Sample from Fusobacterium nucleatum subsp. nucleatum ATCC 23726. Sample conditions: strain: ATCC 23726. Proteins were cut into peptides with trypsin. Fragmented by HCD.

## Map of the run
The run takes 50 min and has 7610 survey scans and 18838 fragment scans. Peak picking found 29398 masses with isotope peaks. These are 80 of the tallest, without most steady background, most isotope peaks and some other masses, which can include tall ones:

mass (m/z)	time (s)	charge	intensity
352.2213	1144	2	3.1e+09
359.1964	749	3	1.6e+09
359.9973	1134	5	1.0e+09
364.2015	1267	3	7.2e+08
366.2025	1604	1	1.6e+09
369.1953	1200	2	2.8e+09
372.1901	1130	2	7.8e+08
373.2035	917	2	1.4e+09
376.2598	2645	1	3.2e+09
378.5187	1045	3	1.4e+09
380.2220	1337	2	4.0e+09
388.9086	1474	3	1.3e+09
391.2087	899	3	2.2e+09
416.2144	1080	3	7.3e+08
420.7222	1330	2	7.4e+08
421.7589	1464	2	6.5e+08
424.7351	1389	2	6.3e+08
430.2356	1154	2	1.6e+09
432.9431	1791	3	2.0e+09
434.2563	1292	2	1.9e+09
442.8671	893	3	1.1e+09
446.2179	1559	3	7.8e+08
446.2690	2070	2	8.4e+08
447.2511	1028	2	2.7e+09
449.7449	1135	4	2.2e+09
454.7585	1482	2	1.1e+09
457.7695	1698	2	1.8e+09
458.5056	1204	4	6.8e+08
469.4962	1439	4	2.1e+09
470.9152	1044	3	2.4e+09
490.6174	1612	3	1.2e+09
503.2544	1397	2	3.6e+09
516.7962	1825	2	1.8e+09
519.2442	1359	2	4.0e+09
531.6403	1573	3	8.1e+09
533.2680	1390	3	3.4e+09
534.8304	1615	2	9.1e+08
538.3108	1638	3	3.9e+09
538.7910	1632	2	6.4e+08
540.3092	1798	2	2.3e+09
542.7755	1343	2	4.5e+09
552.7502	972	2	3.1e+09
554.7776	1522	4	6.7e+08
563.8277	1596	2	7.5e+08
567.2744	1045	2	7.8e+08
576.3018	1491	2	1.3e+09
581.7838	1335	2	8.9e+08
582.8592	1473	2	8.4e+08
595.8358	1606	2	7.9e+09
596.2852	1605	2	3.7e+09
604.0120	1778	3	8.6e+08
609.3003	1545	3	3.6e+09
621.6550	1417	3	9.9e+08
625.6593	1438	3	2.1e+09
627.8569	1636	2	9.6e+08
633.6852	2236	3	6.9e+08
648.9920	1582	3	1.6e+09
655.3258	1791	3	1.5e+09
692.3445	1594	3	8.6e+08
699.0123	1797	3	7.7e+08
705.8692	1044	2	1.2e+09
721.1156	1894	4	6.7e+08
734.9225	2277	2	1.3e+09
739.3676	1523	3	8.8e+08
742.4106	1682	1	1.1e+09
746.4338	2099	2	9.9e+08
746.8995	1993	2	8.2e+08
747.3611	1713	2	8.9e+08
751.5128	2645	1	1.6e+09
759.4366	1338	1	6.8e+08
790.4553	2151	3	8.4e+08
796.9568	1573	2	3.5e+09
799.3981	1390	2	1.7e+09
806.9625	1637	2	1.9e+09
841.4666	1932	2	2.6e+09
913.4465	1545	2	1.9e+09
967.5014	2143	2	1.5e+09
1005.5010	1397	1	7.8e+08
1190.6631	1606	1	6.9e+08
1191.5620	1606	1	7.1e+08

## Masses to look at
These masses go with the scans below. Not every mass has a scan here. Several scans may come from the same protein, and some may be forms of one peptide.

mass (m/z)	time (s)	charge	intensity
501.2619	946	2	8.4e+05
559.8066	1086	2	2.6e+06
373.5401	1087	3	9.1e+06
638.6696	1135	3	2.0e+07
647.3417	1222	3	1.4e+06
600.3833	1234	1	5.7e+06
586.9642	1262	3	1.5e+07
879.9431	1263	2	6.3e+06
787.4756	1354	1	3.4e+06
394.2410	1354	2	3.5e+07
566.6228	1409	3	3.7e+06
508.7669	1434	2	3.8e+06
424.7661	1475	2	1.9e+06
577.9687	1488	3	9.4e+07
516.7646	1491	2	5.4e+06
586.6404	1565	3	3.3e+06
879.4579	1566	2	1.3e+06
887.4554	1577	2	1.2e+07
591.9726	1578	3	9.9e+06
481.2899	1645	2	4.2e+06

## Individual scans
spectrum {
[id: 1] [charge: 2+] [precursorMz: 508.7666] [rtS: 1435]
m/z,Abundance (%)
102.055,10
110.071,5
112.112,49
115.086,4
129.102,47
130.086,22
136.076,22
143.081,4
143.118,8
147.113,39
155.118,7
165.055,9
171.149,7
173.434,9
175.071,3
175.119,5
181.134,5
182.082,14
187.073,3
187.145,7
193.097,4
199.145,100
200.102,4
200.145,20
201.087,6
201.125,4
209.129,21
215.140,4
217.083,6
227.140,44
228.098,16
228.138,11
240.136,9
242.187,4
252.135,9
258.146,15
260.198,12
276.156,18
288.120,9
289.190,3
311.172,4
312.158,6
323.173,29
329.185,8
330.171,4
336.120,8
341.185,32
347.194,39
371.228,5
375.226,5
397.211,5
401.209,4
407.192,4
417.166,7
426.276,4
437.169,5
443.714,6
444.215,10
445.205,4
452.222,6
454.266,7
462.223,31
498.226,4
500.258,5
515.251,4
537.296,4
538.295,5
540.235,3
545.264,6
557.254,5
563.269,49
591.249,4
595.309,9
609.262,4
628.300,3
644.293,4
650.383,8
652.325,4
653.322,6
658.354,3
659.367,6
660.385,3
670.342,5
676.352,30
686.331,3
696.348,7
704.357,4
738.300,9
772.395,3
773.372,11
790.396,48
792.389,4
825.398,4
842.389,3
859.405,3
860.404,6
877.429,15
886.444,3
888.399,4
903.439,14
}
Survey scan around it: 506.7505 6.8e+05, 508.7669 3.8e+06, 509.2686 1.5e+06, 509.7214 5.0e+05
Best hit: (+26.02)-ISNLTDAEK
How sure: strong, 85%
Fragment annotation: 102.055 -> Imm-E | 112.112 -> a1 | 129.102 -> y1-H2O | 130.086 -> y1-NH3 | 147.113 -> y1 | 187.073 -> internal-DA | 187.145 -> internal-LT-CO | 199.145 -> a2 | 201.087 -> internal-AE | 209.129 -> b2-H2O | 215.140 -> internal-LT | 217.083 -> internal-TD | 227.140 -> b2 | 258.146 -> y2-H2O | 276.156 -> y2 | 288.120 -> internal-TDA | 323.173 -> b3-H2O | 329.185 -> y3-H2O | 330.171 -> y3-NH3 | 341.185 -> b3 | 347.194 -> y3 | 417.166 -> internal-TDAE | 444.215 -> y4-H2O | 454.266 -> b4 | 462.223 -> y4 | 500.258 -> parent-NH3²⁺ | 538.295 -> b5-NH3 | 545.264 -> y5-H2O | 563.269 -> y5 | 652.325 -> b6-H2O | 653.322 -> b6-NH3 | 670.342 -> b6 | 676.352 -> y6 | 772.395 -> y7-H2O | 773.372 -> y7-NH3 | 790.396 -> y7 | 860.404 -> y8-NH3 | 877.429 -> y8

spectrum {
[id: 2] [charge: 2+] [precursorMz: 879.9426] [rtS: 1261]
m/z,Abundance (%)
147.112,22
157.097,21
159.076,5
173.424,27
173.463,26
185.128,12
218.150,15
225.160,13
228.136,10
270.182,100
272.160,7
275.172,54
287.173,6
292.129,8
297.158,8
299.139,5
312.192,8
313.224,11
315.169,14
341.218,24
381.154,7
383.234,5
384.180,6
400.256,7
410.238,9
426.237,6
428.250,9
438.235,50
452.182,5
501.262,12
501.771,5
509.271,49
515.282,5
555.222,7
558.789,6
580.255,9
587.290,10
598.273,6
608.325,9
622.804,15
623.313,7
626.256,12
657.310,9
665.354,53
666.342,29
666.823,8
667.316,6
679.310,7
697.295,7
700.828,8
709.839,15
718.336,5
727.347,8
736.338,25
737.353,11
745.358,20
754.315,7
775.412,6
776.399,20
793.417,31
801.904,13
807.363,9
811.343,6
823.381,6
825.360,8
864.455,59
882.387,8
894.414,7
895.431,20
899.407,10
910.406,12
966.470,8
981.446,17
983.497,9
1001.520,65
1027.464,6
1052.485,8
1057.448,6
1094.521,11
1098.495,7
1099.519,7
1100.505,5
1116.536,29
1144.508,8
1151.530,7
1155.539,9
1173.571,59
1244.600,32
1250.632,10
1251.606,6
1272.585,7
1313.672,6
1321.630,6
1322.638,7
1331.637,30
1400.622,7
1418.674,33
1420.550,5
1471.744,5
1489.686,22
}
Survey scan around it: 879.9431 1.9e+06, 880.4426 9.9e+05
Best hit: GVIASSAGN(+0.98)HAQGVAYGAK
How sure: very strong, 99%
Fragment annotation: 147.112 -> y1 | 157.097 -> b2 | 159.076 -> internal-AS | 185.128 -> internal-IA | 218.150 -> y2 | 228.136 -> internal-GVA | 270.182 -> b3 | 272.160 -> internal-IAS | 275.172 -> y3 | 292.129 -> internal-AYG | 313.224 -> a4 | 341.218 -> b4 | 381.154 -> internal-AGN(+0.98)H | 400.256 -> a5 | 410.238 -> b5-H2O | 428.250 -> b5 | 438.235 -> y4 | 501.262 -> y10²⁺ | 509.271 -> y5 | 515.282 -> b6 | 587.290 -> y12²⁺ | 622.804 -> y13²⁺ | 657.310 -> y14-H2O²⁺ | 665.354 -> y7 | 700.828 -> y15-H2O²⁺ | 709.839 -> y15²⁺ | 736.338 -> y16-H2O²⁺ | 745.358 -> y16²⁺ | 776.399 -> y8-NH3 | 793.417 -> y8 | 801.904 -> y17²⁺ | 864.455 -> y9 | 895.431 -> b10 | 966.470 -> b11 | 1001.520 -> y10 | 1094.521 -> b12 | 1099.519 -> y11-NH3 | 1116.536 -> y11 | 1151.530 -> b13 | 1173.571 -> y12 | 1244.600 -> y13 | 1250.632 -> b14 | 1321.630 -> b15 | 1322.638 -> b15 isotope | 1331.637 -> y14 | 1418.674 -> y15 | 1489.686 -> y16

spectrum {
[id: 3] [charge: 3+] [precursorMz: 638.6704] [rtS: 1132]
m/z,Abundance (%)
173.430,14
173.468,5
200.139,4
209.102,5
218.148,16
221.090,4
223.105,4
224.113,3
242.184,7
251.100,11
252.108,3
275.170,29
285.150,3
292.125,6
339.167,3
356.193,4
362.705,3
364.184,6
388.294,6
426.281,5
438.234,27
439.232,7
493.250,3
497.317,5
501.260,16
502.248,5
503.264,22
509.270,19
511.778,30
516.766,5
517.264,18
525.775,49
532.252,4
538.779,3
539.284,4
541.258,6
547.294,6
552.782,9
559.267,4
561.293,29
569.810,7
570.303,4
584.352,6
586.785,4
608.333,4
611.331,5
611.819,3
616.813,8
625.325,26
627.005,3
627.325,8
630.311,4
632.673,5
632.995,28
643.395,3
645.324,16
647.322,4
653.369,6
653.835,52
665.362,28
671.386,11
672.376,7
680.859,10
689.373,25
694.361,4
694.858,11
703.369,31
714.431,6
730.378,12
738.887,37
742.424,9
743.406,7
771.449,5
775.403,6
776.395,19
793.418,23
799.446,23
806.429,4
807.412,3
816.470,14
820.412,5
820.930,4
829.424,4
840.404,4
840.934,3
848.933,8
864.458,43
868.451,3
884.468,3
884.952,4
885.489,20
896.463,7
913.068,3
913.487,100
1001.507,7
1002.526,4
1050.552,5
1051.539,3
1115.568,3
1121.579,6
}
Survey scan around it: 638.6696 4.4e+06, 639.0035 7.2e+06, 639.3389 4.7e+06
Against scan 2, this peptide measures about 155.12 Da heavier. Recurring here: that scan's y3, y4, y5, y7, y8, y9, y10 and y10²⁺. Shifted by that mass: scan 2's b10 to 1050.552 (b11 here), b11 to 1121.579 (b12 here).
Best hit: RGVIASSAGNHAQGVAYGAK
How sure: very strong, 99%
Fragment annotation: 200.139 -> y2-H2O | 209.102 -> internal-HA | 218.148 -> y2 | 221.090 -> internal-YG | 224.113 -> internal-NH-CO | 252.108 -> internal-NH | 275.170 -> y3 | 356.193 -> internal-AQGV | 362.705 -> b8-H2O²⁺ | 426.281 -> b4 | 438.234 -> y4 | 497.317 -> b5 | 501.260 -> y10²⁺ | 509.270 -> y5 | 516.766 -> b11-H2O²⁺ | 517.264 -> b11-NH3²⁺ | 525.775 -> b11²⁺ | 552.782 -> b12-NH3²⁺ | 561.293 -> b12²⁺ | 584.352 -> b6 | 586.785 -> y12²⁺ | 608.333 -> y6 | 616.813 -> b13-NH3²⁺ | 625.325 -> b13²⁺ | 632.673 -> parent-H2O³⁺ | 632.995 -> parent-NH3³⁺ | 645.324 -> b14-NH3²⁺ | 653.369 -> b7-H2O | 653.835 -> b14²⁺ | 665.362 -> y7 | 671.386 -> b7 | 694.361 -> b15-H2O²⁺ | 694.858 -> b15-NH3²⁺ | 703.369 -> b15²⁺ | 730.378 -> b16-NH3²⁺ | 738.887 -> b16²⁺ | 742.424 -> b8 | 771.449 -> a9 | 776.395 -> y8-NH3 | 793.418 -> y8 | 799.446 -> b9 | 820.412 -> b17²⁺ | 840.404 -> b18-NH3²⁺ | 848.933 -> b18²⁺ | 864.458 -> y9 | 885.489 -> a10 | 896.463 -> b10-NH3 | 913.487 -> b10 | 1001.507 -> y10 | 1050.552 -> b11 | 1115.568 -> y11 | 1121.579 -> b12

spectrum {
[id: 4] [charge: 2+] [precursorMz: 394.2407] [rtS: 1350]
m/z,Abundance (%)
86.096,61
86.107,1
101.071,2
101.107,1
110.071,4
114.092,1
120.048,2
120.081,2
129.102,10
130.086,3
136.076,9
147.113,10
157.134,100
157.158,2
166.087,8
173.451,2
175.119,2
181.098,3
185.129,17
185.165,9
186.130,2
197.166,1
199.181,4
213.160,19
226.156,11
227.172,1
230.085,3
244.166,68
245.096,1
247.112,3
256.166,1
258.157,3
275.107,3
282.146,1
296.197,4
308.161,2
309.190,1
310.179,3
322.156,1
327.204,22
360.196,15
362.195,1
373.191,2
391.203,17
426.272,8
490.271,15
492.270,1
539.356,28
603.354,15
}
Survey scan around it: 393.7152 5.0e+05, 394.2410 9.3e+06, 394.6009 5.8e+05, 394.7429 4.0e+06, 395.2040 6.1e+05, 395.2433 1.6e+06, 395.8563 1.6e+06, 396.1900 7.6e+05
Best hit: AIIVM(+15.99)PK
How sure: very strong, 99%
Fragment annotation: 86.096 -> Imm-L/I | 101.107 -> Imm-K | 129.102 -> y1-H2O | 130.086 -> y1-NH3 | 147.113 -> y1 | 157.134 -> a2 | 185.129 -> b2 | 185.165 -> internal-IV-CO | 186.130 -> b2 isotope | 213.160 -> internal-IV | 226.156 -> y2-H2O | 244.166 -> y2 | 245.096 -> internal-M(+15.99)P | 247.112 -> internal-VM(+15.99) | 327.204 -> y3-CH4SO | 360.196 -> internal-IVM(+15.99) | 373.191 -> y3-H2O | 391.203 -> y3 | 426.272 -> y4-CH4SO | 490.271 -> y4 | 539.356 -> y5-CH4SO | 603.354 -> y5

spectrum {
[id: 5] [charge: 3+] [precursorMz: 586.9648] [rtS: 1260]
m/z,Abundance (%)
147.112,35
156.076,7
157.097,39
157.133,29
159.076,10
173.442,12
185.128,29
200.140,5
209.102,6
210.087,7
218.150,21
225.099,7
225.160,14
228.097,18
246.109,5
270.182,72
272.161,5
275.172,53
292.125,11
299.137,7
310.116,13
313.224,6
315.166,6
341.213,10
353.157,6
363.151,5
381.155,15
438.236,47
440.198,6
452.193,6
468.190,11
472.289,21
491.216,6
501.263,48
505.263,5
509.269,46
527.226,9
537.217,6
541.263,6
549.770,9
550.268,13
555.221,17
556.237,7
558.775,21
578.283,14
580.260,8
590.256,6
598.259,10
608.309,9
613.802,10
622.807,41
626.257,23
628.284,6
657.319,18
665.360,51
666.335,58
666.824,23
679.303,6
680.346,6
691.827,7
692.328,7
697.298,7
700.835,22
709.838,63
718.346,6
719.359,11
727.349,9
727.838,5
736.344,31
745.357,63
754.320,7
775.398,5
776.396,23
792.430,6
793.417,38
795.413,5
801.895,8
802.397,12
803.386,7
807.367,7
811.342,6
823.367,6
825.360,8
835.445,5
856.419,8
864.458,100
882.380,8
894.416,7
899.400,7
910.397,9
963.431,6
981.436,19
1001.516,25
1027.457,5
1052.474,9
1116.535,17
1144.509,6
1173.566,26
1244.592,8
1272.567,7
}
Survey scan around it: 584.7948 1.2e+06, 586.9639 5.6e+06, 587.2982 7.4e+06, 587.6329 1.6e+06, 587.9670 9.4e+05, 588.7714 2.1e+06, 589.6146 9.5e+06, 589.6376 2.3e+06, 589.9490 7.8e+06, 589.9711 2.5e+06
Same neutral mass as scan 2, at another charge and at about the same time. Recurring here: scan 2's y10²⁺, y11, y12, y13, y13²⁺, y15²⁺, y16²⁺ and y17²⁺.
Best hit: GVIASSAGN(+0.98)HAQGVAYGAK
How sure: very strong, 99%
Fragment annotation: 147.112 -> y1 | 157.097 -> b2 | 157.133 -> internal-IA-CO | 159.076 -> internal-AS | 185.128 -> internal-IA | 200.140 -> y2-H2O | 209.102 -> internal-HA | 218.150 -> y2 | 228.097 -> internal-ASS-H2O | 246.109 -> internal-ASS | 270.182 -> b3 | 272.161 -> internal-IAS | 275.172 -> y3 | 310.116 -> internal-GN(+0.98)H | 313.224 -> a4 | 341.213 -> b4 | 438.236 -> y4 | 501.263 -> y10²⁺ | 509.269 -> y5 | 550.268 -> y11-NH3²⁺ | 558.775 -> y11²⁺ | 622.807 -> y13²⁺ | 657.319 -> y14-H2O²⁺ | 665.360 -> y7 | 700.835 -> y15-H2O²⁺ | 709.838 -> y15²⁺ | 736.344 -> y16-H2O²⁺ | 745.357 -> y16²⁺ | 776.396 -> y8-NH3 | 793.417 -> y8 | 801.895 -> y17²⁺ | 802.397 -> y17²⁺ isotope | 864.458 -> y9 | 1001.516 -> y10 | 1116.535 -> y11 | 1173.566 -> y12 | 1244.592 -> y13

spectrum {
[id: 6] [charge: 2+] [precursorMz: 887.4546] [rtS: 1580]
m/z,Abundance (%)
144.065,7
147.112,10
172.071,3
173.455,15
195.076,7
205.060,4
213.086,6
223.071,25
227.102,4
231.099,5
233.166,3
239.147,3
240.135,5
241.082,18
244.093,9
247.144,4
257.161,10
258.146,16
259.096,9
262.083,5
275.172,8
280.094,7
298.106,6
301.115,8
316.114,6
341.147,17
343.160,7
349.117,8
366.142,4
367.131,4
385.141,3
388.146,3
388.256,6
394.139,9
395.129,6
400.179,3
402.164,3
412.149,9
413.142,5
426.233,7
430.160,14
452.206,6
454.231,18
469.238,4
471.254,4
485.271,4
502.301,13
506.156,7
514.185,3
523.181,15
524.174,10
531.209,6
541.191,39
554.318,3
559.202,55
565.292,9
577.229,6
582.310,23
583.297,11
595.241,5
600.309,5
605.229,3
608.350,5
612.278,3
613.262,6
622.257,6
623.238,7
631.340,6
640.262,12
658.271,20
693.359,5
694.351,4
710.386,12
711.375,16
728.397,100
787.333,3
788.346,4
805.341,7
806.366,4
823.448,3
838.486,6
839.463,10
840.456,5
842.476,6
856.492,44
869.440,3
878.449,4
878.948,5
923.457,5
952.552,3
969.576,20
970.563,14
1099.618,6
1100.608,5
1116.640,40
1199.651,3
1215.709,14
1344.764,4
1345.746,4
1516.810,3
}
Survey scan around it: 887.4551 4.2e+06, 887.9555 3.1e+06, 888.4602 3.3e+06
Best hit: (+42.01)-ESGNEVFIKPENLQK
How sure: strong, 90%
Fragment annotation: 144.065 -> a1 | 147.112 -> y1 | 172.071 -> internal-GN | 227.102 -> internal-PE | 231.099 -> a2 | 241.082 -> b2-H2O | 244.093 -> internal-NE | 247.144 -> internal-VF | 257.161 -> y2-H2O | 258.146 -> y2-NH3 | 259.096 -> b2 | 275.172 -> y2 | 298.106 -> b3-H2O | 301.115 -> internal-GNE | 316.114 -> b3 | 341.147 -> internal-PEN | 343.160 -> internal-NEV | 388.146 -> internal-SGNE | 388.256 -> y3 | 402.164 -> a4 | 412.149 -> b4-H2O | 430.160 -> b4 | 454.231 -> internal-PENL | 485.271 -> y4-NH3 | 502.301 -> y4 | 531.209 -> a5 | 541.191 -> b5-H2O | 559.202 -> b5 | 608.350 -> y10²⁺ | 631.340 -> y5 | 640.262 -> b6-H2O | 658.271 -> b6 | 710.386 -> y6-H2O | 711.375 -> y6-NH3 | 728.397 -> y6 | 787.333 -> b7-H2O | 805.341 -> b7 | 838.486 -> y7-H2O | 839.463 -> y7-NH3 | 856.492 -> y7 | 878.449 -> parent-H2O²⁺ | 878.948 -> parent-NH3²⁺ | 952.552 -> y8-NH3 | 969.576 -> y8 | 1099.618 -> y9-NH3 | 1116.640 -> y9 | 1215.709 -> y10 | 1344.764 -> y11

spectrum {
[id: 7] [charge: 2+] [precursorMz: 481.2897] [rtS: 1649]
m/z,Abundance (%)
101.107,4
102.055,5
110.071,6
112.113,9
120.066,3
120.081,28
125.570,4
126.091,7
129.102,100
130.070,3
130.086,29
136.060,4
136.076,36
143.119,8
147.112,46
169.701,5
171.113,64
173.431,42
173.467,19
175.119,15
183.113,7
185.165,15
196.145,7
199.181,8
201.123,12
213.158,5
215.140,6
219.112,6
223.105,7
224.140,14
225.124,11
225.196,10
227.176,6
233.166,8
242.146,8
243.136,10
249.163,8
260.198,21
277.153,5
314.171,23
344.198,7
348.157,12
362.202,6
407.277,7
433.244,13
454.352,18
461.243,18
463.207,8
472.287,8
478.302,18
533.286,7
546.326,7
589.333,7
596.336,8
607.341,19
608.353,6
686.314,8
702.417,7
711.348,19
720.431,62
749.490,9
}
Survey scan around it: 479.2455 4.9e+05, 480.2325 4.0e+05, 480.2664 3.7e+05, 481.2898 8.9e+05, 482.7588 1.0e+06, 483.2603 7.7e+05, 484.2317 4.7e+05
Best hit: (+42.01)-AKLEAFIK
How sure: strong, 95%
Fragment annotation: 101.107 -> Imm-K | 102.055 -> Imm-E | 120.081 -> Imm-F | 129.102 -> y1-H2O | 130.086 -> y1-NH3 | 147.112 -> y1 | 224.140 -> b2-H2O | 225.124 -> b2-NH3 | 242.146 -> b2 | 260.198 -> y2 | 314.171 -> internal-LEA | 348.157 -> internal-EAF | 472.287 -> parent-H2O²⁺ | 478.302 -> y4 | 589.333 -> y5-H2O | 607.341 -> y5 | 702.417 -> y6-H2O | 720.431 -> y6

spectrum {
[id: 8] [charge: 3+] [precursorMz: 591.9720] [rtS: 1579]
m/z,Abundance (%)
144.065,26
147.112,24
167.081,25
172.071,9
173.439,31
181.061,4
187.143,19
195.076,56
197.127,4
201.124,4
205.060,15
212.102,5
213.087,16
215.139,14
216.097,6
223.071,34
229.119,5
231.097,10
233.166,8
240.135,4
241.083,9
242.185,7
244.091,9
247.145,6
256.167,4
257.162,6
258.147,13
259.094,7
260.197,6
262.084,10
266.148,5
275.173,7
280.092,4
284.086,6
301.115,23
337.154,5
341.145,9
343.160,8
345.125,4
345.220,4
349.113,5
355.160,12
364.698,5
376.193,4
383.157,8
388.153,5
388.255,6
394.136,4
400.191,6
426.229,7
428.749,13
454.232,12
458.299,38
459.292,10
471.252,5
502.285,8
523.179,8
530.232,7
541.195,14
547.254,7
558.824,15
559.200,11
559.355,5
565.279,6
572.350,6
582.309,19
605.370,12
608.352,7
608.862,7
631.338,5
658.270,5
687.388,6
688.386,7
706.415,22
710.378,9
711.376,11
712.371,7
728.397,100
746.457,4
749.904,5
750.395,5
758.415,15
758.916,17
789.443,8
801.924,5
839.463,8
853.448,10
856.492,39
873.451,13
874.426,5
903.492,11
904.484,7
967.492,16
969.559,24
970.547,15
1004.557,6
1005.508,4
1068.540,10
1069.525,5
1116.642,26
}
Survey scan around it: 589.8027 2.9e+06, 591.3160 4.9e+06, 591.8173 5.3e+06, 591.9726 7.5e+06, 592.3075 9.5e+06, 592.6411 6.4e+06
Same neutral mass as scan 6, at another charge and at about the same time. Shared peaks include scan 6's y2, y3, y5, y6, y7, y8, y9 and y10²⁺.
Best hit: (+42.01)-ESGNEVFIKPENLQK
How sure: strong, 85%
Fragment annotation: 144.065 -> a1 | 147.112 -> y1 | 231.097 -> a2 | 241.083 -> b2-H2O | 257.162 -> y2-H2O | 258.147 -> y2-NH3 | 259.094 -> b2 | 275.173 -> y2 | 301.115 -> internal-GNE | 341.145 -> internal-PEN | 343.160 -> internal-NEV | 364.698 -> y6²⁺ | 388.255 -> y3 | 428.749 -> y7²⁺ | 454.232 -> internal-PENL | 541.195 -> b5-H2O | 558.824 -> y9²⁺ | 559.200 -> b5 | 608.352 -> y10²⁺ | 631.338 -> y5 | 658.270 -> b6 | 710.378 -> y6-H2O | 711.376 -> y6-NH3 | 728.397 -> y6 | 749.904 -> y13-NH3²⁺ | 758.415 -> y13²⁺ | 758.916 -> y13²⁺ isotope | 801.924 -> y14²⁺ | 839.463 -> y7-NH3 | 856.492 -> y7 | 969.559 -> y8 | 1116.642 -> y9

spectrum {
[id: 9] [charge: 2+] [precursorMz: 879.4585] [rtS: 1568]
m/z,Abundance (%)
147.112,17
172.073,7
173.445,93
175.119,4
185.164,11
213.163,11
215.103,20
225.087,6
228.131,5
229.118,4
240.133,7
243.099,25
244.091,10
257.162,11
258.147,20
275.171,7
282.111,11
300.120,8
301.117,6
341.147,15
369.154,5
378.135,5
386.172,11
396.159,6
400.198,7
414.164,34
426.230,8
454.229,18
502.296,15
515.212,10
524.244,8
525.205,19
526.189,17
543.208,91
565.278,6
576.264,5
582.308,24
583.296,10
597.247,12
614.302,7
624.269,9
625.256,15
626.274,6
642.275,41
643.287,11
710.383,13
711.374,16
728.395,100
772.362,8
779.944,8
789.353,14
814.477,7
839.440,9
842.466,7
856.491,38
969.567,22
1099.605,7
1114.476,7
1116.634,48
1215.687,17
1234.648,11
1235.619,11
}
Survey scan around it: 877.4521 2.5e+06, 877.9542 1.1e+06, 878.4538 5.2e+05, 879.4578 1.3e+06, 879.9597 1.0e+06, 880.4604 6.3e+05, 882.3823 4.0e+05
Compared with scan 8, this peptide measures about 15.99 Da lighter. Recurring here: that scan's y1, y2, y6, y7, y8 and y9. Shifted by that mass: scan 8's b2 to 243.099, b5 to 543.208, b6 to 642.275.
Best hit: (+26.02)-ESGNEVFIKPENLQK
How sure: strong, 90%
Fragment annotation: 147.112 -> y1 | 172.073 -> internal-GN | 215.103 -> a2 | 225.087 -> b2-H2O | 229.118 -> internal-EV | 243.099 -> b2 | 244.091 -> internal-NE | 257.162 -> y2-H2O | 258.147 -> y2-NH3 | 275.171 -> y2 | 282.111 -> b3-H2O | 300.120 -> b3 | 301.117 -> internal-GNE | 341.147 -> internal-PEN | 396.159 -> b4-H2O | 414.164 -> b4 | 454.229 -> internal-PENL | 502.296 -> y4 | 515.212 -> a5 | 543.208 -> b5 | 624.269 -> b6-H2O | 625.256 -> b6-NH3 | 642.275 -> b6 | 710.383 -> y6-H2O | 711.374 -> y6-NH3 | 728.395 -> y6 | 789.353 -> b7 | 856.491 -> y7 | 969.567 -> y8 | 1099.605 -> y9-NH3 | 1116.634 -> y9 | 1215.687 -> y10

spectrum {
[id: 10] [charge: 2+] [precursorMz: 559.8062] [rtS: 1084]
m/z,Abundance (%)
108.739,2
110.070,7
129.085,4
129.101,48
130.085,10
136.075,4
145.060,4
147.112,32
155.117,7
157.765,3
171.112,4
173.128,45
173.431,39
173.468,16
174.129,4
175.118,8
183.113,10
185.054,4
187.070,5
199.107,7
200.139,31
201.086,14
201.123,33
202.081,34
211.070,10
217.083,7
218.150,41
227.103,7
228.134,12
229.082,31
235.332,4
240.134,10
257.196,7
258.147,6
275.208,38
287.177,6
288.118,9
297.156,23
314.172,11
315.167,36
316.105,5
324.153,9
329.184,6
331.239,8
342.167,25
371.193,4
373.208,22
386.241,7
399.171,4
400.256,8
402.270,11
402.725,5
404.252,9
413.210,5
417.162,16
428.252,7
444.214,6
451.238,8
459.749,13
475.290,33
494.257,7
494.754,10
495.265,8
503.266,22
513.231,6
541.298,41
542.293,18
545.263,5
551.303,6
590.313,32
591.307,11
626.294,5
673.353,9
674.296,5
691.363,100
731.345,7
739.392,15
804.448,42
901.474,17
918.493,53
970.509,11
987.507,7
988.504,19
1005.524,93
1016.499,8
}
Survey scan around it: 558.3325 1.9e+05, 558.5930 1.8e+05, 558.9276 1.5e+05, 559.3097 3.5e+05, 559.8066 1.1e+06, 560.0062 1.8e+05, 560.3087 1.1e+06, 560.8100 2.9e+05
Best hit: ISNLTDAEKK
How sure: very strong, 99%
Fragment annotation: 129.101 -> y1-H2O | 130.085 -> y1-NH3 | 147.112 -> y1 | 173.128 -> a2 | 183.113 -> b2-H2O | 187.070 -> internal-DA | 200.139 -> internal-NL-CO | 201.086 -> internal-AE | 201.123 -> b2 | 202.081 -> internal-SN | 217.083 -> internal-TD | 228.134 -> internal-NL | 240.134 -> internal-EK-H2O | 257.196 -> y2-H2O | 258.147 -> internal-EK | 275.208 -> y2 | 288.118 -> internal-TDA | 297.156 -> b3-H2O | 315.167 -> b3 | 329.184 -> internal-NLT | 386.241 -> y3-H2O | 400.256 -> a4 | 402.725 -> y7²⁺ | 404.252 -> y3 | 417.162 -> internal-TDAE | 428.252 -> b4 | 451.238 -> y8-NH3²⁺ | 459.749 -> y8²⁺ | 475.290 -> y4 | 494.257 -> y9-H2O²⁺ | 494.754 -> y9-NH3²⁺ | 503.266 -> y9²⁺ | 590.313 -> y5 | 673.353 -> y6-H2O | 691.363 -> y6 | 804.448 -> y7 | 901.474 -> y8-NH3 | 918.493 -> y8 | 987.507 -> y9-H2O | 988.504 -> y9-NH3 | 1005.524 -> y9

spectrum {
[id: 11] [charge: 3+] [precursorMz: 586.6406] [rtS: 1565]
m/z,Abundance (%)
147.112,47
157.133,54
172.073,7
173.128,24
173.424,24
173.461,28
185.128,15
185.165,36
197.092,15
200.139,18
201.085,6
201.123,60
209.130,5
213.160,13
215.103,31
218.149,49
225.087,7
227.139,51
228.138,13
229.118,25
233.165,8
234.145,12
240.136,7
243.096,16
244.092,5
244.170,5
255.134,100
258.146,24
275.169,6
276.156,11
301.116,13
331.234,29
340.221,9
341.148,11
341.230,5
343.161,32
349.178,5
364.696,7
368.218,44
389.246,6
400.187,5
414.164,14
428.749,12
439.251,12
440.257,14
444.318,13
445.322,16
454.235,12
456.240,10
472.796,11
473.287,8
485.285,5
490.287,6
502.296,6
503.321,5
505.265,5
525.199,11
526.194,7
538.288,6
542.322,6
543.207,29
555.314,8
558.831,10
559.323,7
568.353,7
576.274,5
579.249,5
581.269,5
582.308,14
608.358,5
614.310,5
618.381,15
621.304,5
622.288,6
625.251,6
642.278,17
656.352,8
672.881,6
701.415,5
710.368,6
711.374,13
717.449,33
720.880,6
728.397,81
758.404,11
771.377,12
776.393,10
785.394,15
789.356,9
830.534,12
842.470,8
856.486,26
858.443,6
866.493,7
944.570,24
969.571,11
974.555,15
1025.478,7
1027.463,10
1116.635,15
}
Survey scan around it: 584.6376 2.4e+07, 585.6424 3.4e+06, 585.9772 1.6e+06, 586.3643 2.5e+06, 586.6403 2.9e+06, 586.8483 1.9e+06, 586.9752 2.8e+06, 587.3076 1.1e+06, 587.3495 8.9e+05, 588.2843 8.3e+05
Same neutral mass as scan 9, at another charge and at about the same time. Recurring here: that scan's b7, y1, y2, y4, y6, y7, y8 and y9.
Best hit: (+26.02)-ESGNEVFIKPENLQK
How sure: strong, 90%
Fragment annotation: 147.112 -> y1 | 215.103 -> a2 | 225.087 -> b2-H2O | 243.096 -> b2 | 258.146 -> y2-NH3 | 275.169 -> y2 | 301.116 -> internal-GNE | 341.148 -> internal-PEN | 343.161 -> internal-NEV | 364.696 -> y6²⁺ | 414.164 -> b4 | 428.749 -> y7²⁺ | 485.285 -> y8²⁺ | 502.296 -> y4 | 525.199 -> b5-H2O | 543.207 -> b5 | 558.831 -> y9²⁺ | 608.358 -> y10²⁺ | 614.310 -> y5-NH3 | 625.251 -> b6-NH3 | 642.278 -> b6 | 672.881 -> y11²⁺ | 711.374 -> y6-NH3 | 728.397 -> y6 | 758.404 -> y13²⁺ | 789.356 -> b7 | 856.486 -> y7 | 969.571 -> y8 | 1116.635 -> y9

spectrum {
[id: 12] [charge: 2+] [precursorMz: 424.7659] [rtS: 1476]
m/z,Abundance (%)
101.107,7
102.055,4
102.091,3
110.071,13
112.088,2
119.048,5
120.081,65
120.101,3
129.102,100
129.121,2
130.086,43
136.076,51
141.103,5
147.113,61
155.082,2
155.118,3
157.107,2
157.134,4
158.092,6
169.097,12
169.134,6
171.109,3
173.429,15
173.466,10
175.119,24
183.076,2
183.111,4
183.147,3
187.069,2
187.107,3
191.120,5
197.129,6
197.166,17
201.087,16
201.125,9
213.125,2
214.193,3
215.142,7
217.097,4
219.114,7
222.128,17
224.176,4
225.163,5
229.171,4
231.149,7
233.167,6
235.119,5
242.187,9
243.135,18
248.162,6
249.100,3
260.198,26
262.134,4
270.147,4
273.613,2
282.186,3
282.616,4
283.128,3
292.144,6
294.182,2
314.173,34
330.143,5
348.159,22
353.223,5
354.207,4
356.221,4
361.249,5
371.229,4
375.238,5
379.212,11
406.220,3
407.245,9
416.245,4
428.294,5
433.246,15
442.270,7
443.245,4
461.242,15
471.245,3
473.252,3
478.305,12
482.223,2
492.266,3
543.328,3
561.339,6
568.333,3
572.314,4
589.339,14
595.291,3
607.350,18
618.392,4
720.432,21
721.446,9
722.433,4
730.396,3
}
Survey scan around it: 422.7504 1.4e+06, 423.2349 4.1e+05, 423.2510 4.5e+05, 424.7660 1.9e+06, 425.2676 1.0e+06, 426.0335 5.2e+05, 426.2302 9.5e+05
Against scan 7, this peptide measures about 113.05 Da lighter. Shared peaks include scan 7's y1, y2, y4, y5 and y6.
Best hit: KLEAFIK
How sure: very strong, 98%
Fragment annotation: 101.107 -> a1 | 102.055 -> Imm-E | 120.081 -> Imm-F | 129.102 -> y1-H2O | 130.086 -> y1-NH3 | 147.113 -> y1 | 213.125 -> b4-NH3²⁺ | 214.193 -> a2 | 224.176 -> b2-H2O | 225.163 -> b2-NH3 | 242.187 -> b2 | 260.198 -> y2 | 314.173 -> internal-LEA | 330.143 -> internal-EAF-H2O | 348.159 -> internal-EAF | 353.223 -> b3-H2O | 354.207 -> b3-NH3 | 371.229 -> b3 | 442.270 -> b4 | 461.242 -> internal-LEAF | 478.305 -> y4 | 561.339 -> a5 | 572.314 -> b5-NH3 | 589.339 -> b5 | 607.350 -> y5 | 720.432 -> y6

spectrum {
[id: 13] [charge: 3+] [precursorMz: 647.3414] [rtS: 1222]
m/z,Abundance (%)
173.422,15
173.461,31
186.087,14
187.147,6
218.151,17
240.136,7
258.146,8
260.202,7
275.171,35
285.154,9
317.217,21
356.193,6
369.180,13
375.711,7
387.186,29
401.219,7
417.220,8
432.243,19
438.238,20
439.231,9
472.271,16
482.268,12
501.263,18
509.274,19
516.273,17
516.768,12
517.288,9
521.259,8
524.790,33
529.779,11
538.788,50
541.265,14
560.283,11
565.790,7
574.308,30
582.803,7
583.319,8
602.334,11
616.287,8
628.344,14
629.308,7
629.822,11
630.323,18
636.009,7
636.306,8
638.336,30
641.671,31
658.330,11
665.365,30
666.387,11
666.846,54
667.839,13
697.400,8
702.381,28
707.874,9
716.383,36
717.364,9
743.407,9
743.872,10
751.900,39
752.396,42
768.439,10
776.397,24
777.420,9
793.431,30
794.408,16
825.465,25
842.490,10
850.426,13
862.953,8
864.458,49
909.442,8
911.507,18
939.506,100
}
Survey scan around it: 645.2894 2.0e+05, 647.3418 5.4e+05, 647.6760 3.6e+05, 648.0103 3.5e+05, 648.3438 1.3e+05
Best hit: unassigned

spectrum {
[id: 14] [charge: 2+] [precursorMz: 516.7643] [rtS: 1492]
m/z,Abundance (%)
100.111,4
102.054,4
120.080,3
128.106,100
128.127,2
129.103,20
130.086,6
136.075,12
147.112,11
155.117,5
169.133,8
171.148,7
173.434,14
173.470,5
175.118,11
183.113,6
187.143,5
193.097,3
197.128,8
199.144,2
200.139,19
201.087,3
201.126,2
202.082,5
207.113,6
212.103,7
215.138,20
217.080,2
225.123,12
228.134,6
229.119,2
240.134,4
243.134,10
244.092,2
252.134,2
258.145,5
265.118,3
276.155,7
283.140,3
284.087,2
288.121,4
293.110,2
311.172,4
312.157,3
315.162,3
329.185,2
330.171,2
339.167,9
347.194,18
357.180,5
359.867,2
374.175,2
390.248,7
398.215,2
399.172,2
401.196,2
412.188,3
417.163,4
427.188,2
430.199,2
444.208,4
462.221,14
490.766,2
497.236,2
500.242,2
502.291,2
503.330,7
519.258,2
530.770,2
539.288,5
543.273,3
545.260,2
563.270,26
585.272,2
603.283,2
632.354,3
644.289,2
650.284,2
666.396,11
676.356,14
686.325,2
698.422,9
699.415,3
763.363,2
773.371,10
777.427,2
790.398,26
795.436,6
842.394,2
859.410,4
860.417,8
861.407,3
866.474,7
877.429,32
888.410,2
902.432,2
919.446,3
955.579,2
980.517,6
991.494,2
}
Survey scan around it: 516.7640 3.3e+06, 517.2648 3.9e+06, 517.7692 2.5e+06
Compared with scan 1, the neutral mass is about 16.00 Da heavier. Recurring here: that scan's y1, y2, y3, y4, y5, y6, y7 and y8. Shifted by that mass: scan 1's b2 to 243.134, b3 to 357.180.
Best hit: (+42.01)-ISNLTDAEK
How sure: strong, 90%
Fragment annotation: 102.054 -> Imm-E | 128.106 -> a1 | 129.103 -> y1-H2O | 130.086 -> y1-NH3 | 147.112 -> y1 | 200.139 -> internal-NL-CO | 201.087 -> internal-AE | 202.082 -> internal-SN | 215.138 -> a2 | 225.123 -> b2-H2O | 228.134 -> internal-NL | 243.134 -> b2 | 258.145 -> y2-H2O | 276.155 -> y2 | 288.121 -> internal-TDA | 329.185 -> a3 | 330.171 -> y3-NH3 | 339.167 -> b3-H2O | 347.194 -> y3 | 357.180 -> b3 | 417.163 -> internal-TDAE | 444.208 -> y4-H2O | 462.221 -> y4 | 545.260 -> y5-H2O | 563.270 -> y5 | 676.356 -> y6 | 773.371 -> y7-NH3 | 790.398 -> y7 | 859.410 -> y8-H2O | 860.417 -> y8-NH3 | 877.429 -> y8

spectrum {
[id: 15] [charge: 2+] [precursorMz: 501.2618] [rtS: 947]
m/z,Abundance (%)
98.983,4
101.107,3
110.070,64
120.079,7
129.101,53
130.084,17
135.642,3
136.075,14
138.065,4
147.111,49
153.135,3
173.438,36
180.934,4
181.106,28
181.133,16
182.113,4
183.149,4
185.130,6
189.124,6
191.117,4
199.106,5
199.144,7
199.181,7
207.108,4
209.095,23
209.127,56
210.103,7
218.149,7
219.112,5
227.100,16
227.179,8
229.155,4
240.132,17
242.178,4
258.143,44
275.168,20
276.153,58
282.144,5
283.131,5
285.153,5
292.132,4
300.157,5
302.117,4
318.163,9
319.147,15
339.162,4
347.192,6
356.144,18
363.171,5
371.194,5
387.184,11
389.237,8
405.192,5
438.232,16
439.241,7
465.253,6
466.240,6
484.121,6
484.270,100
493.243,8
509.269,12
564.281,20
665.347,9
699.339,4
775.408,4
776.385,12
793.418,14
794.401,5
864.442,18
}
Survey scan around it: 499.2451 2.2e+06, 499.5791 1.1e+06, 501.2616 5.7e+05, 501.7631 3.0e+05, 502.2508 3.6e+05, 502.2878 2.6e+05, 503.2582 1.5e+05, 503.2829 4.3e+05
Against scan 3, the neutral mass is about 912.48 Da lighter. Shared peaks include scan 3's y2, y3, y4, y5, y7, y8 and y9.
Best hit: HAQGVAYGAK
How sure: very strong, 99%
Fragment annotation: 101.107 -> Imm-K | 110.070 -> Imm-H | 129.101 -> y1-H2O | 130.084 -> y1-NH3 | 136.075 -> Imm-Y | 147.111 -> y1 | 181.106 -> a2 | 218.149 -> y2 | 258.143 -> y3-NH3 | 275.168 -> y3 | 285.153 -> internal-QGV | 319.147 -> b3-H2O | 438.232 -> y4 | 465.253 -> a5 | 493.243 -> b5 | 509.269 -> y5 | 564.281 -> b6 | 665.347 -> y7 | 776.385 -> y8-NH3 | 793.418 -> y8 | 864.442 -> y9

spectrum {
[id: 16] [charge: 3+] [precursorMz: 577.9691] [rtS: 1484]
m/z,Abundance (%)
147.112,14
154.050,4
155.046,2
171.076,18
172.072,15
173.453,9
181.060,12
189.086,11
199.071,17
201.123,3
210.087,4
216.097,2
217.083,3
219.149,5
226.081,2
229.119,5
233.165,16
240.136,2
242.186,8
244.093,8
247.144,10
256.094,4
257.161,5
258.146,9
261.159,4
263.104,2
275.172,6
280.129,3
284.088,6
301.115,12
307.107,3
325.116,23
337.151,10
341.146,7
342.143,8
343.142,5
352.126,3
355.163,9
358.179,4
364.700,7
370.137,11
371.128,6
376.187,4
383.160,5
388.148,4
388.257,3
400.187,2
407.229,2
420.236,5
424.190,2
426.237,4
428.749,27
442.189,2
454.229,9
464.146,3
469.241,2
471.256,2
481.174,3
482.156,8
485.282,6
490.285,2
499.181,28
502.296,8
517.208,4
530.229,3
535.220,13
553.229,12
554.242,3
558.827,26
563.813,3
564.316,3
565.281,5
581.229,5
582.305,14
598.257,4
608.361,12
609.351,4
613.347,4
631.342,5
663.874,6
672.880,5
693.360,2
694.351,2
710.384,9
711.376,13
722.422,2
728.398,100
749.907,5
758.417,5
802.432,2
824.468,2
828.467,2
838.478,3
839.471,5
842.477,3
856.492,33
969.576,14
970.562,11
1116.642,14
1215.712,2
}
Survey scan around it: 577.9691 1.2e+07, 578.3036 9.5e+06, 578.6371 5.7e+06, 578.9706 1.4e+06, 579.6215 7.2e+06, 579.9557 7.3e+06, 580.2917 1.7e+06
Compared with scan 11, this peptide measures about 26.01 Da lighter. Recurring here: that scan's y7, y7²⁺, y8, y9, y9²⁺, y10²⁺, y11²⁺ and y13²⁺. Moved by the same mass: scan 11's b2 to 217.083, b4 to 388.148.
Best hit: ESGNEVFIKPENLQK
How sure: very strong, 99%
Fragment annotation: 147.112 -> y1 | 172.072 -> internal-GN | 189.086 -> a2 | 199.071 -> b2-H2O | 201.123 -> internal-EV-CO | 216.097 -> internal-NE-CO | 217.083 -> b2 | 219.149 -> internal-VF-CO | 226.081 -> internal-NE-H2O | 229.119 -> internal-EV | 233.165 -> internal-FI-CO | 242.186 -> internal-IK | 244.093 -> internal-NE | 247.144 -> internal-VF | 256.094 -> b3-H2O | 257.161 -> y2-H2O | 258.146 -> y2-NH3 | 261.159 -> internal-FI | 275.172 -> y2 | 301.115 -> internal-GNE | 341.146 -> internal-PEN | 358.179 -> internal-EVF-H2O | 364.700 -> y6²⁺ | 370.137 -> b4-H2O | 376.187 -> internal-EVF | 388.148 -> b4 | 388.257 -> y3 | 400.187 -> internal-GNEV | 420.236 -> y7-NH3²⁺ | 428.749 -> y7²⁺ | 454.229 -> internal-PENL | 469.241 -> internal-KPEN | 499.181 -> b5-H2O | 502.296 -> y4 | 558.827 -> y9²⁺ | 598.257 -> b6-H2O | 608.361 -> y10²⁺ | 631.342 -> y5 | 663.874 -> y11-H2O²⁺ | 672.880 -> y11²⁺ | 710.384 -> y6-H2O | 711.376 -> y6-NH3 | 728.398 -> y6 | 749.907 -> y13-NH3²⁺ | 758.417 -> y13²⁺ | 838.478 -> y7-H2O | 839.471 -> y7-NH3 | 856.492 -> y7 | 969.576 -> y8 | 1116.642 -> y9 | 1215.712 -> y10

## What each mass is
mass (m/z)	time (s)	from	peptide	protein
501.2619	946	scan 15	HAQGVAYGAK	ilvA
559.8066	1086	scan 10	ISNLTDAEKK	ilvA
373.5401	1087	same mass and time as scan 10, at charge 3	ISNLTDAEKK	ilvA
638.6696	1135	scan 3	RGVIASSAGNHAQGVAYGAK	ilvA
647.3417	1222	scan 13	not assigned	-
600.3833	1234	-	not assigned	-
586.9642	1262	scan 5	GVIASSAGN(+0.98)HAQGVAYGAK	ilvA
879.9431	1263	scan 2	GVIASSAGN(+0.98)HAQGVAYGAK	ilvA
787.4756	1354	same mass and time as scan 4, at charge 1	AIIVM(+15.99)PK	ilvA
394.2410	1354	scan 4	AIIVM(+15.99)PK	ilvA
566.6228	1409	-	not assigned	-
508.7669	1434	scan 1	(+26.02)-ISNLTDAEK	ilvA
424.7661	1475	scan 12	KLEAFIK	ilvA
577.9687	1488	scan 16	ESGNEVFIKPENLQK	ilvA
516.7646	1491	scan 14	(+42.01)-ISNLTDAEK	ilvA
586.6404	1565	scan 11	(+26.02)-ESGNEVFIKPENLQK	ilvA
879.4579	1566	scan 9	(+26.02)-ESGNEVFIKPENLQK	ilvA
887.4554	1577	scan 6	(+42.01)-ESGNEVFIKPENLQK	ilvA
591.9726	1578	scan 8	(+42.01)-ESGNEVFIKPENLQK	ilvA
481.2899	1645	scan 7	(+42.01)-AKLEAFIK	ilvA

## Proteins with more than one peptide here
- Scans 1, 2, 3, 4, 5, 6, 7, 8, 9, 10, 11, 12, 14, 15 and 16: 9 peptides of threonine ammonia-lyase (ilvA, D5RDB3). These scans cover residues 2-9, 32-46, 59-88 and 94-100 of its 404 residues.